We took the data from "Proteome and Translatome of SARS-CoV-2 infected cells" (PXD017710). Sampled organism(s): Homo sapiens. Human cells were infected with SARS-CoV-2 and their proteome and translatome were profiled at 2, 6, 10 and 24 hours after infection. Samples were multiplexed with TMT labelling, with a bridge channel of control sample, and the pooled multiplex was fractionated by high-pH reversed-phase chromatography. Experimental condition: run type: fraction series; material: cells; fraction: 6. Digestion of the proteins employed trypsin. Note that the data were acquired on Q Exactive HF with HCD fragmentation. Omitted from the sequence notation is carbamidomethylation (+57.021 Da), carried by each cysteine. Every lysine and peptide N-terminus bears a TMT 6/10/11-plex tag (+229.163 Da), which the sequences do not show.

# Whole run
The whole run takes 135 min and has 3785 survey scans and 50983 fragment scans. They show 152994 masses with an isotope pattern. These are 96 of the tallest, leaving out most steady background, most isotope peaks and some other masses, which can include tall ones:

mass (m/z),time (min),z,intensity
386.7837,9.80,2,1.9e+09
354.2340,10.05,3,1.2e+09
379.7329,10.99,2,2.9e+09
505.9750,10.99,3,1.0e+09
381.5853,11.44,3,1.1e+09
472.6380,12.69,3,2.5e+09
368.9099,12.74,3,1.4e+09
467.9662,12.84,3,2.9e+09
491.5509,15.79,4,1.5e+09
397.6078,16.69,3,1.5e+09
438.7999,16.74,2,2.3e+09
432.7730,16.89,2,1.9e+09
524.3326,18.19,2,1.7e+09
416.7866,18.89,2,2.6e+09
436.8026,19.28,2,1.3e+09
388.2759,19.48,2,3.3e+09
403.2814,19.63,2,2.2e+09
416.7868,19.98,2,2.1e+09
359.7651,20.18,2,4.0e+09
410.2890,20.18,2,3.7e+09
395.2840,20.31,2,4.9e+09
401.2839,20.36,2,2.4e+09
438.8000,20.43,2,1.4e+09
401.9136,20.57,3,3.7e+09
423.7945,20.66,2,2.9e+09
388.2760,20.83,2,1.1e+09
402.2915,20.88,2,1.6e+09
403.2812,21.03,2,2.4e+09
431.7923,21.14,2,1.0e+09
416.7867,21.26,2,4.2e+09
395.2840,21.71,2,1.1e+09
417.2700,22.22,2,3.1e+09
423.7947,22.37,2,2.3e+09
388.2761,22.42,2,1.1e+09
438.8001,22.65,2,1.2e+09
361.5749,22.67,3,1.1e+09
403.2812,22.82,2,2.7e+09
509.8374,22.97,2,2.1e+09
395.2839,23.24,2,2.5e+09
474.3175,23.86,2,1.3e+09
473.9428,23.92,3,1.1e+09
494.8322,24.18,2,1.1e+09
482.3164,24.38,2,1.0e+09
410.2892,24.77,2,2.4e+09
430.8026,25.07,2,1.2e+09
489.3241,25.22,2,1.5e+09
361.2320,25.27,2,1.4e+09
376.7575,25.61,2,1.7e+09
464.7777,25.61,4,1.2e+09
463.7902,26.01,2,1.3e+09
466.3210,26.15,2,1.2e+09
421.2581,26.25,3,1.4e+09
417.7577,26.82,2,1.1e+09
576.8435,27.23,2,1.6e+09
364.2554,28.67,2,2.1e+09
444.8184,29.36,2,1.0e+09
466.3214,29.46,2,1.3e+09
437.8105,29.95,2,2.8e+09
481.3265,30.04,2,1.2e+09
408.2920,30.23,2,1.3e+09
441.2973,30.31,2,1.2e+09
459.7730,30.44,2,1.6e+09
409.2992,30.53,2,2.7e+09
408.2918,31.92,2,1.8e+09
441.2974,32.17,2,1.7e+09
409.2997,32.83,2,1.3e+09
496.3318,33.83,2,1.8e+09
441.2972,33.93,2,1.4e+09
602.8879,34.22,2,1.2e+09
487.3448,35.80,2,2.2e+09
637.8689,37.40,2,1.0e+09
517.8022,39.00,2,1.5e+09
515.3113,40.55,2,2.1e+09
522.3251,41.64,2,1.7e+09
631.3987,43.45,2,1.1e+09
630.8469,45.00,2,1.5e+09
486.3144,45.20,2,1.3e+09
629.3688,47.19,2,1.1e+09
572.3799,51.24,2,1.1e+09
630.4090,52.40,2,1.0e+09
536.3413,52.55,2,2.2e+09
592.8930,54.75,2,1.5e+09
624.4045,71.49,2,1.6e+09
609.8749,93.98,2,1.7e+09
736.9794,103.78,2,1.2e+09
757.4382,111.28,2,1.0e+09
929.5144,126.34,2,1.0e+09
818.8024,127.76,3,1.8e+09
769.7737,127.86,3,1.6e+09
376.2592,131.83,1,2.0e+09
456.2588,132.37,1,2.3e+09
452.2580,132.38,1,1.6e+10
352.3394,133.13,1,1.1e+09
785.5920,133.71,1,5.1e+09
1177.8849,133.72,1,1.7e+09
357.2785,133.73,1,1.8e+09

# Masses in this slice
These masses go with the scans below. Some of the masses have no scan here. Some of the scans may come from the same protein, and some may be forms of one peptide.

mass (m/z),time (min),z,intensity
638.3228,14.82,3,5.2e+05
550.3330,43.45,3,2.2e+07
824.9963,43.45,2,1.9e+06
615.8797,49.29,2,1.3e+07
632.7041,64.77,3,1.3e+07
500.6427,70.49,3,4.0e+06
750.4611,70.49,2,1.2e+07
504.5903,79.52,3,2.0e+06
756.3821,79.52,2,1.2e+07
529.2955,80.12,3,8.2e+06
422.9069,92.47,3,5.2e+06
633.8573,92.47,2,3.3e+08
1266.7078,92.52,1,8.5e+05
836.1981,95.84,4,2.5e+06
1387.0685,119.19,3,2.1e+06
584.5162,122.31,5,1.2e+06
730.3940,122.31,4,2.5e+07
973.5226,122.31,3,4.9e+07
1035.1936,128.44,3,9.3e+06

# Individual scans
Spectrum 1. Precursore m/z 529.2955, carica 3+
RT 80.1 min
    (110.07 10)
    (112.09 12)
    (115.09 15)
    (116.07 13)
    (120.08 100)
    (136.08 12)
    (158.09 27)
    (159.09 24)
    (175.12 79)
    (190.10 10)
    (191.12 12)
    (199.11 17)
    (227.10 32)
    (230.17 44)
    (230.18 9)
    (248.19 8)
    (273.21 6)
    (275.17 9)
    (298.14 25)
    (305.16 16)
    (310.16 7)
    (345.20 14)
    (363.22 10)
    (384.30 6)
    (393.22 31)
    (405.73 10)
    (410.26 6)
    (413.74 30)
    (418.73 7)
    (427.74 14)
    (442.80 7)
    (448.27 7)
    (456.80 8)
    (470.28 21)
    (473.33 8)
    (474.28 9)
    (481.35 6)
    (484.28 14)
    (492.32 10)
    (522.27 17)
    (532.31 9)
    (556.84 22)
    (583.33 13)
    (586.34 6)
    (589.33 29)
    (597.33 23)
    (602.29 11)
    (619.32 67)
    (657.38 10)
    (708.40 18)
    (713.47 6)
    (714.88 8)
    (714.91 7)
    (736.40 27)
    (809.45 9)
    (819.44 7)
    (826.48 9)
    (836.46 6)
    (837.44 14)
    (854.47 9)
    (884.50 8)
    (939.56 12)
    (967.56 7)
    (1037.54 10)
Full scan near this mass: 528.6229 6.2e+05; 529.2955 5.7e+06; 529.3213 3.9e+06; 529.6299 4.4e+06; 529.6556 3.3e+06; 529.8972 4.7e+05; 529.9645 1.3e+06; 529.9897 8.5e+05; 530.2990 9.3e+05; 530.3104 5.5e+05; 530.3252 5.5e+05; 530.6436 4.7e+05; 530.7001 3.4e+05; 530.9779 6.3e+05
Fragment ions: F immonium 120.08, y1 175.12, y5 619.32, cleaved tag 230.17, int(PE) 227.10, y3 393.22, b3-NH3 589.33, b4-NH3 736.40, y1-NH3 158.09, int(PEA) 298.14, b8^2+ 597.33, int(PE-CO) 199.11, y4 522.27, y2-NH3 305.16, b6^2+ 484.28, b5^2+ 427.74, b5-NH3 837.44, R-NH3 immonium 112.09, Y immonium 136.08, a6 939.56, y5-NH3 602.29, y9 1037.54, b5 854.47, a5 826.48, b2^2+ 275.17, b2-NH3 532.31, b6 967.56, y5^2+ 310.16, b5-H2O^2+ 418.73, b5-H2O 836.46
Sequence: YRGFTIPEAFR - 0.99
Protein: Chloride intracellular channel protein 1 (CLIC1, O00299)

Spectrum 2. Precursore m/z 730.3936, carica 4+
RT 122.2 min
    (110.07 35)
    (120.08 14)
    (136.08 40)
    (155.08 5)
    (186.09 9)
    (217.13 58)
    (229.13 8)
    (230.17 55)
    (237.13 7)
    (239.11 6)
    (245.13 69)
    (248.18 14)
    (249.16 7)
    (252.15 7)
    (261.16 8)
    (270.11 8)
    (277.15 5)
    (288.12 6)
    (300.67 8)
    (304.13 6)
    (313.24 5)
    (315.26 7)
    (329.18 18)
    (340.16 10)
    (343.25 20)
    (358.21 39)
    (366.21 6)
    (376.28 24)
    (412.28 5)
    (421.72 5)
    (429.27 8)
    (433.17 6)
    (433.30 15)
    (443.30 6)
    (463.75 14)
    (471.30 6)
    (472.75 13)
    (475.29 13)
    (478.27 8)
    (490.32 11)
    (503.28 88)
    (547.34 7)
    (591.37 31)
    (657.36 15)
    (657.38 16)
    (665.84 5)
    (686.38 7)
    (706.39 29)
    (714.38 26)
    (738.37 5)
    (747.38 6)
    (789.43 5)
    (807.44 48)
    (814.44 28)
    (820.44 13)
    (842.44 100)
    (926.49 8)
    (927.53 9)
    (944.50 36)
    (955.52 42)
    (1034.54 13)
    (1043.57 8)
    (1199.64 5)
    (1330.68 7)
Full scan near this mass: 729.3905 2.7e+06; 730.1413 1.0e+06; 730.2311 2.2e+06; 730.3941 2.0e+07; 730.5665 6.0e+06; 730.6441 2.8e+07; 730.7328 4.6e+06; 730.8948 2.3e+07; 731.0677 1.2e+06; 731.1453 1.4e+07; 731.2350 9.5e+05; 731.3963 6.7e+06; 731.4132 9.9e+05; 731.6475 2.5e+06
Fragment ions: b6 842.44, b2 503.28, int(PF) 245.13, int(PF-CO) 217.13, cleaved tag 230.17, y5 807.44, b7 955.52, Y immonium 136.08, int(LPF) 358.21, y6 944.50, H immonium 110.07, y3 591.37, y4 706.39, a6 814.44, b5 714.38, y1 376.28, b1 343.25, b4 657.36, F immonium 120.08, y6-H2O^2+ 463.75, y6^2+ 472.75, a2 475.29, y2 490.32, int(PGGQ) 340.16, int(GQ) 186.09, a7 927.53, int(GTE-H2O) 270.11, y7 1043.57, y6-H2O 926.49, int(FL) 261.16, int(VH) 237.13, a1 315.26, y10 1330.68, int(LY-CO) 249.16, a5 686.38, y11^2+ 747.38, int(GTE) 288.12, int(HT) 239.11, int(LPFL) 471.30, int(PG) 155.08, y11-H2O^2+ 738.37, y10^2+ 665.84, b9 1199.64, y5-H2O 789.43, int(LY) 277.15
Sequence: LCPGGQLPFLLYGTEVHTDTNK - 0.99
Protein: Chloride intracellular channel protein 1 (CLIC1, O00299)

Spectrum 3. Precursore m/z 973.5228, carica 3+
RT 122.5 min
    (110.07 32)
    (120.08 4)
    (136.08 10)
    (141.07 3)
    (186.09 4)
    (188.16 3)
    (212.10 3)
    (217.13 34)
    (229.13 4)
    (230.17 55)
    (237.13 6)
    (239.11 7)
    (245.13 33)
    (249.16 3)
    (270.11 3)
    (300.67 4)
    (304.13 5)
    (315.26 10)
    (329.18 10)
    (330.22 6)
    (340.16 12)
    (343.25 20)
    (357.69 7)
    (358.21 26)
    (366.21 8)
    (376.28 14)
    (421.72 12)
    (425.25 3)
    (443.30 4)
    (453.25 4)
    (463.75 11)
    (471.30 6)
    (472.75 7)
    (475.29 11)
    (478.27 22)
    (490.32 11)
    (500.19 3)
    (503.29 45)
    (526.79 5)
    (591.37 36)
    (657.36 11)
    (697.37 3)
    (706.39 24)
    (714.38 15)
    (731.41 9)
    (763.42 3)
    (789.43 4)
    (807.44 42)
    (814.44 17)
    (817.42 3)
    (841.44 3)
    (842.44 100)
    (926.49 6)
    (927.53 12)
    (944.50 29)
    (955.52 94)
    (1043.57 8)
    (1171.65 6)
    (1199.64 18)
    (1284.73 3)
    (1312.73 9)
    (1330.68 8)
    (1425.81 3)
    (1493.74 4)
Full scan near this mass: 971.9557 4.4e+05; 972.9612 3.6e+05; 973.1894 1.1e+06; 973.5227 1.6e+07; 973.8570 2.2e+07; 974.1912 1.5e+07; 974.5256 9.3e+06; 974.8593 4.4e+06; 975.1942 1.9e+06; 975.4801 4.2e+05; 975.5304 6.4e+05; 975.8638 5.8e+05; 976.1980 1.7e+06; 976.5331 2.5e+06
Same neutral mass as scan 2, at another charge and at about the same time. Shared peaks include scan 2's y2, y3, y4, y5, y6, y6^2+, y7 and y10.
Fragment ions: b6 842.44, b7 955.52, cleaved tag 230.17, b2 503.29, y5 807.44, y3 591.37, int(PF-CO) 217.13, int(PF) 245.13, H immonium 110.07, y6 944.50, int(LPF) 358.21, y4 706.39, b1 343.25, b9 1199.64, a6 814.44, b5 714.38, y1 376.28, a7 927.53, int(PGGQ) 340.16, y2 490.32, a2 475.29, y6-H2O^2+ 463.75, b4 657.36, Y immonium 136.08, a1 315.26, b10 1312.73, y7 1043.57, y10 1330.68, y6^2+ 472.75, int(HT) 239.11, int(VH) 237.13, a9 1171.65, y6-H2O 926.49, int(LPFL) 471.30, y11 1493.74, y5-H2O 789.43, int(GQ) 186.09, int(PGGQL) 453.25, F immonium 120.08, a10 1284.73, b11 1425.81, int(PGG) 212.10
Sequence: LCPGGQLPFLLYGTEVHTDTNK - 0.99
Protein: Chloride intracellular channel protein 1 (CLIC1, O00299)

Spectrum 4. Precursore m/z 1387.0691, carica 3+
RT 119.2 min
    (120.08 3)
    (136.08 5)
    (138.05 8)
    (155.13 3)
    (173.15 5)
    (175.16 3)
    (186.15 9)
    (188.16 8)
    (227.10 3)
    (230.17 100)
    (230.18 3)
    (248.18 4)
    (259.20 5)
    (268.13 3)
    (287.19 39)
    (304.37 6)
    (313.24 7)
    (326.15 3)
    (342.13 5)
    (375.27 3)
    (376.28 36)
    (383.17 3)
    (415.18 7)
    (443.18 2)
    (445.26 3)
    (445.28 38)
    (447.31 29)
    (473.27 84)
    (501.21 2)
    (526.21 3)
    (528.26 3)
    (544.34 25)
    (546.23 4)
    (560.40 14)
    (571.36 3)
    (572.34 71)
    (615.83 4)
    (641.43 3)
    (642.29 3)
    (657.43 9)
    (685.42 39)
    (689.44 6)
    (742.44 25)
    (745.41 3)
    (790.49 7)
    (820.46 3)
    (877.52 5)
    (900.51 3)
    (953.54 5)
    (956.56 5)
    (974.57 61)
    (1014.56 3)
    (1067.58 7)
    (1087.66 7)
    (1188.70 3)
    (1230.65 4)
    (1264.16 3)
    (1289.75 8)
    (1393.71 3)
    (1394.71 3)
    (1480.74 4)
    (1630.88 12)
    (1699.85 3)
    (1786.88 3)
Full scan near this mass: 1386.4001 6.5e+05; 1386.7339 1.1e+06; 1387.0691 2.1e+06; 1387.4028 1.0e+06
Fragment ions: cleaved tag 230.17, b2 473.27, b3 572.34, y7 974.57, b1 287.19, b4 685.42, a2 445.28, y1 376.28, y2 447.31, a3 544.34, b5 742.44, y3 560.40, y13 1630.88, a4 657.43, y10 1289.75, y8 1087.66, y5 790.49, b8 1067.58, int(PSTE) 415.18, y4 689.44, Y immonium 136.08, y6 877.52, int(PED) 342.13, a1 259.20, b7 953.54, y7-H2O 956.56, b9 1230.65, b11 1480.74, b10 isotope 1394.71, int(PSTEL) 528.26, b18^2+ 1264.16, y9 1188.70, int(PNN) 326.15, int(GPNN) 383.17, y26-NH3^2+ 1699.85, int(PE) 227.10, b10 1393.71, F immonium 120.08, int(PEDT) 443.18
Sequence: GWVLGPNNYYSFASQQQKPEDTTIPSTELAK selected as M+2 - 0.99
Protein: 26S proteasome non-ATPase regulatory subunit 8 (PSMD8, P48556)

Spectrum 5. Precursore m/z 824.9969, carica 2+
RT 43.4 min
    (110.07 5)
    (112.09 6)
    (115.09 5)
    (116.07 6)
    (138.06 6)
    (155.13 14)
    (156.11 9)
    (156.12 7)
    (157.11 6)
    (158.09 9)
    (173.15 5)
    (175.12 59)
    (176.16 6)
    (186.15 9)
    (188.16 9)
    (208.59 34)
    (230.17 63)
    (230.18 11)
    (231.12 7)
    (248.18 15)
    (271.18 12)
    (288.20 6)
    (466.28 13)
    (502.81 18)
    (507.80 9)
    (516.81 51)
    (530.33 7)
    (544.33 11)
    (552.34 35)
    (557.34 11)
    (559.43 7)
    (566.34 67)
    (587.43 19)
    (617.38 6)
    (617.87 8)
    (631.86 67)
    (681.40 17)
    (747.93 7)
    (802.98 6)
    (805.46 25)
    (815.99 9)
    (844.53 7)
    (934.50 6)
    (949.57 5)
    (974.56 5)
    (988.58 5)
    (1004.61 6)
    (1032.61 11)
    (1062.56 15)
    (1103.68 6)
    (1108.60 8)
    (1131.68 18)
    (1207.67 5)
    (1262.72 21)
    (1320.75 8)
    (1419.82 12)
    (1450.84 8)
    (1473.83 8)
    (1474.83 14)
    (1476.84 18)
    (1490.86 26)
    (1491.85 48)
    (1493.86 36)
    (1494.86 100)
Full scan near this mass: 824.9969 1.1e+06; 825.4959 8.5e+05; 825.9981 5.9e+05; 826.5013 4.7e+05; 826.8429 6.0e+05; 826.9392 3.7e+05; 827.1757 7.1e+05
Fragment ions: b6^2+ 566.34, b7^2+ 631.86, cleaved tag 230.17, y1 175.12, b5^2+ 516.81, y7 805.46, b7 1262.72, b1 587.43, b6 1131.68, b8^2+ 681.40, y9 1062.56, y2-NH3 271.18, b5 1032.61, b6-H2O^2+ 557.34, precursor-H2O^2+ 815.99, y1-NH3 158.09, b5-H2O^2+ 507.80, b3 844.53, int(VM) 231.12, a1 559.43, a6 1103.68, y2 288.20, y8 934.50, a5 1004.61, R-NH3 immonium 112.09, y5 617.38, y1-H2O 157.11
Sequence: KQESTVMVLR - 0.99
Protein: Poly(U)-binding-splicing factor PUF60 (PUF60, Q9UHX1)

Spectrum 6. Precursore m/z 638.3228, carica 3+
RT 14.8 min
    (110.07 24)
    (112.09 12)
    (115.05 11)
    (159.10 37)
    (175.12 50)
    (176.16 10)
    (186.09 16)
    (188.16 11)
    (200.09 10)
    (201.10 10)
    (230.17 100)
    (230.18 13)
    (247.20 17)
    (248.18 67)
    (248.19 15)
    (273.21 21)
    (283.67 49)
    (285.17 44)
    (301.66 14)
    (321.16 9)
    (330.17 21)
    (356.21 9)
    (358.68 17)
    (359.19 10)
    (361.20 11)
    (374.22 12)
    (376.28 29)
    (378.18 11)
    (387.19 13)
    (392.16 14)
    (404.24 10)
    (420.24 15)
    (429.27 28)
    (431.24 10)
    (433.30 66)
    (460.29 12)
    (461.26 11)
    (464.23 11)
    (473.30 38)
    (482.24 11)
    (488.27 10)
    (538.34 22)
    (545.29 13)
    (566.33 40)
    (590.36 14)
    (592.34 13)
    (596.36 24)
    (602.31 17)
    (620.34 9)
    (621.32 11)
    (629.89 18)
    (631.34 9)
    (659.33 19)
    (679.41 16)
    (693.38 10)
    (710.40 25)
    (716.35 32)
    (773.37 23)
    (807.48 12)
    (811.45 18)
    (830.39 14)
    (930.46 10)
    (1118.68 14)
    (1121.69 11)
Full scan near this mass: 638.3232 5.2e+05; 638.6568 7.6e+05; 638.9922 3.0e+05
Fragment ions: cleaved tag 230.17, y2 433.30, b8 716.35, y1 376.28, y4 710.40, y3 596.36, b9 773.37, b7 659.33, y5 811.45, b6 602.31, b10 830.39, b5 545.29, b2 374.22, b4 488.27, b3 431.24, y4-NH3 693.38, b2-H2O 356.21, a7 631.34
Sequence: GSGGGGGGGGQGSTNYGK - 0.99
Protein: Isoform 3 of Heterogeneous nuclear ribonucleoprotein A/B (HNRNPAB, Q99729-3)

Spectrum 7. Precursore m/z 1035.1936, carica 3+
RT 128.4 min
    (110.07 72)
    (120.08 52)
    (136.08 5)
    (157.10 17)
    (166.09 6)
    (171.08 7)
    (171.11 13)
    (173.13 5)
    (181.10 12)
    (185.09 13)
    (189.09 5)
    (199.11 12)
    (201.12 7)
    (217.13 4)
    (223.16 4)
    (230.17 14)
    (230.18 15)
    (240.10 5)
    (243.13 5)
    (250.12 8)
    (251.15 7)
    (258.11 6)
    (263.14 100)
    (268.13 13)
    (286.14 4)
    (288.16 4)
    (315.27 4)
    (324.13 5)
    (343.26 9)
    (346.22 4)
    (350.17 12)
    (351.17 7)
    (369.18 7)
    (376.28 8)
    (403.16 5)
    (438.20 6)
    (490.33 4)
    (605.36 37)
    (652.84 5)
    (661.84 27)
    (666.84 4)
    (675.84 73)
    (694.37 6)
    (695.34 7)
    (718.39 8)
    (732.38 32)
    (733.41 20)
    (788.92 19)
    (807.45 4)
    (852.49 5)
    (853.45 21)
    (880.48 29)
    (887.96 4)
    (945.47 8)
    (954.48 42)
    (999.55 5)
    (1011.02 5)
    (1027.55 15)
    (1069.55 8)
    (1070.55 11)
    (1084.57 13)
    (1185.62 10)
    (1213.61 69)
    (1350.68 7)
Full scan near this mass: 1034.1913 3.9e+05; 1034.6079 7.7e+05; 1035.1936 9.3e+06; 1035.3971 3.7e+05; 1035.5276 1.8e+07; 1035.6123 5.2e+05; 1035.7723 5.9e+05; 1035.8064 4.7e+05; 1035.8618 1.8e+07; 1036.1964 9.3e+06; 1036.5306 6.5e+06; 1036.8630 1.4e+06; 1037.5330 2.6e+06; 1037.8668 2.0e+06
Fragment ions: y2 263.14, b9^2+ 675.84, H immonium 110.07, b8 1213.61, F immonium 120.08, b14^2+ 954.48, b3 605.36, b10^2+ 732.38, b5 880.48, b12^2+ 853.45, b4 733.41, b11^2+ 788.92, int(SP-CO) 157.10, b6 1027.55, cleaved tag 230.17, int(PT-CO) 171.11, int(SP) 185.09, b7 1084.57, int(PTS-H2O) 268.13, int(PT) 199.11, y3 350.17, int(PT-H2O) 181.10, a8 1185.62, b14-H2O^2+ 945.47, int(SL) 201.12, int(TS-H2O) 171.08, b9 1350.68, int(HL) 251.15, y1 166.09, a5 852.49, int(SL-CO) 173.13, int(GEH) 324.13, b15^2+ 1011.02, int(LE) 243.13, a6 999.55, int(TS) 189.09, b2 490.33, b9-H2O^2+ 666.84, int(SLS) 288.16, int(PTS) 286.14, int(HL-CO) 223.16, b13-H2O^2+ 887.96
Sequence: LFDQFFGEHLLESDLFPTSTSLSPF - 0.99
Protein: Alpha-crystallin B chain (CRYAB, P02511)

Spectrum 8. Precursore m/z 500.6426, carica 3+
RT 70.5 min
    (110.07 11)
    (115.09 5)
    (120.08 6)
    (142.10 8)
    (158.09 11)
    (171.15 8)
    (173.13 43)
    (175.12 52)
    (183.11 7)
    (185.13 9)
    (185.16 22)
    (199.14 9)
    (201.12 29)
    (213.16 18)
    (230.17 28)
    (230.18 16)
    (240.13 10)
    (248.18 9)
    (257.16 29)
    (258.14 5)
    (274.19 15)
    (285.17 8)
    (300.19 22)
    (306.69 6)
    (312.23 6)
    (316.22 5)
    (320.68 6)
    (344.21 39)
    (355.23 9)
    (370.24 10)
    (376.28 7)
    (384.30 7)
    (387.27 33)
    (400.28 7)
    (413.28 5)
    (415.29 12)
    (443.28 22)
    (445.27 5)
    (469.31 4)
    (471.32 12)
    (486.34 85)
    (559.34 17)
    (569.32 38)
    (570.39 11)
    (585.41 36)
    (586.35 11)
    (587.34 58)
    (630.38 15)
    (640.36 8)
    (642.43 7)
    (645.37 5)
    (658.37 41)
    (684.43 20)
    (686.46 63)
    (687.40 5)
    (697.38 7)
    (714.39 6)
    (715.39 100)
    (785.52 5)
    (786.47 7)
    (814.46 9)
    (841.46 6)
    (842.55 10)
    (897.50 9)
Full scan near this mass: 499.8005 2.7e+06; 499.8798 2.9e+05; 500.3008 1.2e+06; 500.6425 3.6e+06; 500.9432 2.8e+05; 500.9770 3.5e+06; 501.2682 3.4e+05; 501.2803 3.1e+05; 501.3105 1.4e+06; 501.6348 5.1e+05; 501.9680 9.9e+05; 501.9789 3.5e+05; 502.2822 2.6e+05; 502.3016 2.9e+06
Fragment ions: b6 715.39, y4 486.34, y6 686.46, b4 587.34, y1 175.12, int(VT-CO) 173.13, b5 658.37, b1 344.21, b4-H2O 569.32, y5 585.41, y3 387.27, int(VT) 201.12, y2-NH3 257.16, cleaved tag 230.17, int(VTV) 300.19, int(VI-CO) 185.16, b2 443.28, int(VI) 213.16, a4 559.34, a5 630.38, y2 274.19, a2 415.29, y1-NH3 158.09, y8 842.55, y3-NH3 370.24, int(GVT-H2O) 240.13, b7 814.46, int(VV) 199.14, b8-H2O 897.50, b5-H2O 640.36, int(VV-CO) 171.15, int(VT-H2O) 183.11, a7 786.47, b6-H2O 697.38, int(VVI) 312.23, a1 316.22, int(TVVI) 413.28, y7 785.52, a6 687.40, int(GVT) 258.14, y4-NH3 469.31
Sequence: NVGSAGVTVVIVR - 0.99
Protein: Phosphoserine aminotransferase (PSAT1, Q9Y617)

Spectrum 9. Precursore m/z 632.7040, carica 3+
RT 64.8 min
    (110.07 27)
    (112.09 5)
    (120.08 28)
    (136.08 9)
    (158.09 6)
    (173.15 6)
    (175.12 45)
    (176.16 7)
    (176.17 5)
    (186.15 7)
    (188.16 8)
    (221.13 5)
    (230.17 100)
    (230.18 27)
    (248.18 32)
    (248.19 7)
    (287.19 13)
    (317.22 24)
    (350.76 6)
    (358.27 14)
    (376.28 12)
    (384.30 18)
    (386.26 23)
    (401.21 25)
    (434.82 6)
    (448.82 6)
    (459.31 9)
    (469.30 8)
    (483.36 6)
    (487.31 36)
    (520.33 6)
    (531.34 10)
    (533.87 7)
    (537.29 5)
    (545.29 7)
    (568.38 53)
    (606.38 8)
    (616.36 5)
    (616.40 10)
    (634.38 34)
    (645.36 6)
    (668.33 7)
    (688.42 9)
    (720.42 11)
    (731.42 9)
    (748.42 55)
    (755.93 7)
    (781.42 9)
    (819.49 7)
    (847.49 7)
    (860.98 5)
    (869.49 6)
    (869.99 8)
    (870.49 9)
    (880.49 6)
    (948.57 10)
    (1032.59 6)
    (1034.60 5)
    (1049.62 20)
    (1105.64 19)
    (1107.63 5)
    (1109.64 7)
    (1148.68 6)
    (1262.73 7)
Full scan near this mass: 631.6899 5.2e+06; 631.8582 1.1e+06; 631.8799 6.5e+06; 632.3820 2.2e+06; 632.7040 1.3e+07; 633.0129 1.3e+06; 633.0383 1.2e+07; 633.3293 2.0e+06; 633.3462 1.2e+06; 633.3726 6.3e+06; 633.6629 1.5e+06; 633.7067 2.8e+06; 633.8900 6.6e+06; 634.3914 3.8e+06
Fragment ions: cleaved tag 230.17, b5 748.42, y1 175.12, b3 487.31, b4 634.38, F immonium 120.08, y3^2+ 317.22, b2 386.26, y7 1049.62, a2 358.27, b1 287.19, a5 720.42, y3-NH3 616.40, y6 948.57, a3 459.31, y4-NH3 731.42, a4 606.38, b3-H2O 469.30, a6 819.49, y9 1262.73, y11^2+ 755.93, b6 847.49, y8 1148.68, y1-NH3 158.09, y7-NH3 1032.59, b4-H2O 616.36, R-NH3 immonium 112.09
Sequence: GVTFNVTTVDTKR - 0.99
Protein: Chloride intracellular channel protein 1 (CLIC1, O00299)

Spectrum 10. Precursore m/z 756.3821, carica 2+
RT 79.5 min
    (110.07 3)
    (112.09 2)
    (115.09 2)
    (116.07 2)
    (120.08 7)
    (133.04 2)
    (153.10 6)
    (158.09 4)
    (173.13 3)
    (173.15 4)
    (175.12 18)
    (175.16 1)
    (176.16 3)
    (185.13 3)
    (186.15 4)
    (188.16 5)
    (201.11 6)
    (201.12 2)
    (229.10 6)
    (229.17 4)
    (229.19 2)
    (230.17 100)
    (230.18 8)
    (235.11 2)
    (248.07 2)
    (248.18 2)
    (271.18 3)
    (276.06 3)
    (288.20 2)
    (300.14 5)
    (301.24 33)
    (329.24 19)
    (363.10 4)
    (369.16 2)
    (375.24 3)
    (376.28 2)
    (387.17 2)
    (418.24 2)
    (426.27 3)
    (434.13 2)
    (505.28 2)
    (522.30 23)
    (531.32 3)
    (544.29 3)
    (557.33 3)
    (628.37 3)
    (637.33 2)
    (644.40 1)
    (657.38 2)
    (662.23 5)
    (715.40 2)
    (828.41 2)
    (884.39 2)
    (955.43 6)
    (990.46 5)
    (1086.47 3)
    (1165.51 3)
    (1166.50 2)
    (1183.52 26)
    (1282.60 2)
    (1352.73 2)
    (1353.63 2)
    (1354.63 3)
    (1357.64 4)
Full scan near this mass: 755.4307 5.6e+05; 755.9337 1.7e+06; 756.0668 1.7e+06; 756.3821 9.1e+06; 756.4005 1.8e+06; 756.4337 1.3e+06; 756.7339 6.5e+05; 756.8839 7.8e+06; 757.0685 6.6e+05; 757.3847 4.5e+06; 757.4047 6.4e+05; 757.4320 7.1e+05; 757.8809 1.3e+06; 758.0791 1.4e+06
Fragment ions: cleaved tag 230.17, a1 301.24, y10 1183.52, y4 522.30, b1 329.24, y1 175.12, F immonium 120.08, int(PM-CO) 201.11, y8 955.43, int(PM) 229.10, int(PMASCD) 662.23, b7 990.46, int(PMA) 300.14, y1-NH3 158.09, int(SCD) 363.10, b4 628.37, y9 1086.47, int(CD) 276.06, int(SI-CO) 173.13, y10-H2O 1165.51, b3 557.33, y3 375.24, y2-NH3 271.18, y10-NH3 1166.50, b5 715.40, y7 884.39, y4-NH3 505.28, int(ASCD) 434.13, int(PMAS) 387.17, y2 288.20, int(SC) 248.07, C(cam) immonium 133.04, y5 637.33, int(SI) 201.12, int(FS) 235.11, R-NH3 immonium 112.09
Sequence: VPMASCDFSIR - 0.99
Protein: Lysosomal acid glucosylceramidase (GBA1, P04062)

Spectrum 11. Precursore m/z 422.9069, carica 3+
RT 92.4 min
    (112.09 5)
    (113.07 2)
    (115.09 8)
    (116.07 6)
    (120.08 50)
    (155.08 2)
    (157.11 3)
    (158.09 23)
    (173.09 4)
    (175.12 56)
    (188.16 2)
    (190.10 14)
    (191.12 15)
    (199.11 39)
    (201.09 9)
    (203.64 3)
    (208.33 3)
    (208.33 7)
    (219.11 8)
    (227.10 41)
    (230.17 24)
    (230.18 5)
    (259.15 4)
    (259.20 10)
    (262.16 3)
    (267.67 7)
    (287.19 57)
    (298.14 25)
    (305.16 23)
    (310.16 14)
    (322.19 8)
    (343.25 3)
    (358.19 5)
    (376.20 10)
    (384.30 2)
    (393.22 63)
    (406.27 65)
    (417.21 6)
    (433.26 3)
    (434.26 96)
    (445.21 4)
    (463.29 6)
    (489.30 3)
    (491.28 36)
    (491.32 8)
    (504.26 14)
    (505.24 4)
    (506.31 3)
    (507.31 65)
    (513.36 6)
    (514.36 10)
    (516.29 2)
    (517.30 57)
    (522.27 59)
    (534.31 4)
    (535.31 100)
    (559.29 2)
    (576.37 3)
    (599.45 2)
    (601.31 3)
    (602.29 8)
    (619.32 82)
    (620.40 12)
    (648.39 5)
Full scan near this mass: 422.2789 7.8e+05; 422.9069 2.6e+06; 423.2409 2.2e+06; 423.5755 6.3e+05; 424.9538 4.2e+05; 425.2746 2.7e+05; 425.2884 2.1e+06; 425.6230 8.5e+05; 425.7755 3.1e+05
Relative to scan 1, the neutral mass is about 319.17 Da lighter. Recurring here: scan 1's y1, y3, y4, y5 and y5^2+. Moved by the same mass: that scan's b5 to 535.31 (b3 here), b6 to 648.39 (b4 here).
Fragment ions: b3 535.31, b2 434.26, y5 619.32, a2 406.27, a3 507.31, y3 393.22, y4 522.27, b3-H2O 517.30, b1 287.19, y1 175.12, F immonium 120.08, int(PE) 227.10, int(PE-CO) 199.11, int(PEA) 298.14, cleaved tag 230.17, y1-NH3 158.09, y2-NH3 305.16, int(AF-CO) 191.12, y4-H2O 504.26, y5^2+ 310.16, a4 620.40, y3-NH3 376.20, a1 259.20, int(EA) 201.09, y2 322.19, y5-NH3 602.29, int(AF) 219.11, R-NH3 immonium 112.09, b4 648.39, y4-NH3 505.24, int(EA-CO) 173.09, int(PEAF) 445.21, y1-H2O 157.11, y5-H2O 601.31
Sequence: GFTIPEAFR - 0.99
Protein: Chloride intracellular channel protein 1 (CLIC1, O00299)

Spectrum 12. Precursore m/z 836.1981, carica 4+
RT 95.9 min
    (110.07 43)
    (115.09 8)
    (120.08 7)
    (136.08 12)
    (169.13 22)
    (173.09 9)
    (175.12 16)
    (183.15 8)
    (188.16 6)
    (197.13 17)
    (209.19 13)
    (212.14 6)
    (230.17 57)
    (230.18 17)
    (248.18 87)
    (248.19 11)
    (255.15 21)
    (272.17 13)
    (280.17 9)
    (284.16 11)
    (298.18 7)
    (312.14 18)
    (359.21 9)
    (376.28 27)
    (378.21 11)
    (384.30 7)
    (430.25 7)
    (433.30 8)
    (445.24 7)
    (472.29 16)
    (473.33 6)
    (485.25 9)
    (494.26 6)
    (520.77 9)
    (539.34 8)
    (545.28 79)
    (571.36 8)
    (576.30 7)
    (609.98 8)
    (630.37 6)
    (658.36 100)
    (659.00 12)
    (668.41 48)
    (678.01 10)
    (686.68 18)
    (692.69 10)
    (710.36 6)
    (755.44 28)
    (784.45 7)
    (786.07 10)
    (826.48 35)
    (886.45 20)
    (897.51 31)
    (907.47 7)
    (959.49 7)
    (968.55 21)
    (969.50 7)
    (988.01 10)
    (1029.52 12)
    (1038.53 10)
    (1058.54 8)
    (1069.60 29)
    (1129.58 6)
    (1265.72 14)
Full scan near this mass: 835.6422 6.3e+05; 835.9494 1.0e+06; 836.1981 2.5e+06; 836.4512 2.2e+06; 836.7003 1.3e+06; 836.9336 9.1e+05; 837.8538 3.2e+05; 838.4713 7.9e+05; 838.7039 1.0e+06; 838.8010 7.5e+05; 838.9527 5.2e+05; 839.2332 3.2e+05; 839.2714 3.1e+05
Fragment ions: nothing assigned
Sequence: unknown

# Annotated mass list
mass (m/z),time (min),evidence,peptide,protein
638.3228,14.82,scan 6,GSGGGGGGGGQGSTNYGK,HNRNPAB
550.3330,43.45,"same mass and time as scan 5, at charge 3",KQESTVMVLR,PUF60
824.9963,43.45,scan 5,KQESTVMVLR,PUF60
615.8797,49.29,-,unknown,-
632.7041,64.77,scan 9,GVTFNVTTVDTKR,CLIC1
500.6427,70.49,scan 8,NVGSAGVTVVIVR,PSAT1
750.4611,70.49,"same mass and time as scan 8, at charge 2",NVGSAGVTVVIVR,PSAT1
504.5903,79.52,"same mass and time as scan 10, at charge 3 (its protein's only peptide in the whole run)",VPMASCDFSIR,GBA1 (rests on one peptide)
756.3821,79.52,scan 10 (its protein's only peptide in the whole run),VPMASCDFSIR,GBA1 (rests on one peptide)
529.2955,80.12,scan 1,YRGFTIPEAFR,CLIC1
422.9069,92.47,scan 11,GFTIPEAFR,CLIC1
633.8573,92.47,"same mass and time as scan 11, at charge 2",GFTIPEAFR,CLIC1
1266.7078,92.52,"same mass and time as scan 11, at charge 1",GFTIPEAFR,CLIC1
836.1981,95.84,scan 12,unknown,-
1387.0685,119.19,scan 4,GWVLGPNNYYSFASQQQKPEDTTIPSTELAK selected as M+2,PSMD8
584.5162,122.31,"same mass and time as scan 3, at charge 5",LCPGGQLPFLLYGTEVHTDTNK,CLIC1
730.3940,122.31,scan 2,LCPGGQLPFLLYGTEVHTDTNK,CLIC1
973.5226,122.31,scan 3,LCPGGQLPFLLYGTEVHTDTNK,CLIC1
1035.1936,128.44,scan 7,LFDQFFGEHLLESDLFPTSTSLSPF,CRYAB

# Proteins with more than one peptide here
- Scans 1, 2, 3, 9 and 11: 4 peptides of Chloride intracellular channel protein 1 (CLIC1, O00299). These scans cover residues 38-50, 58-79 and 194-204 of its 241 residues.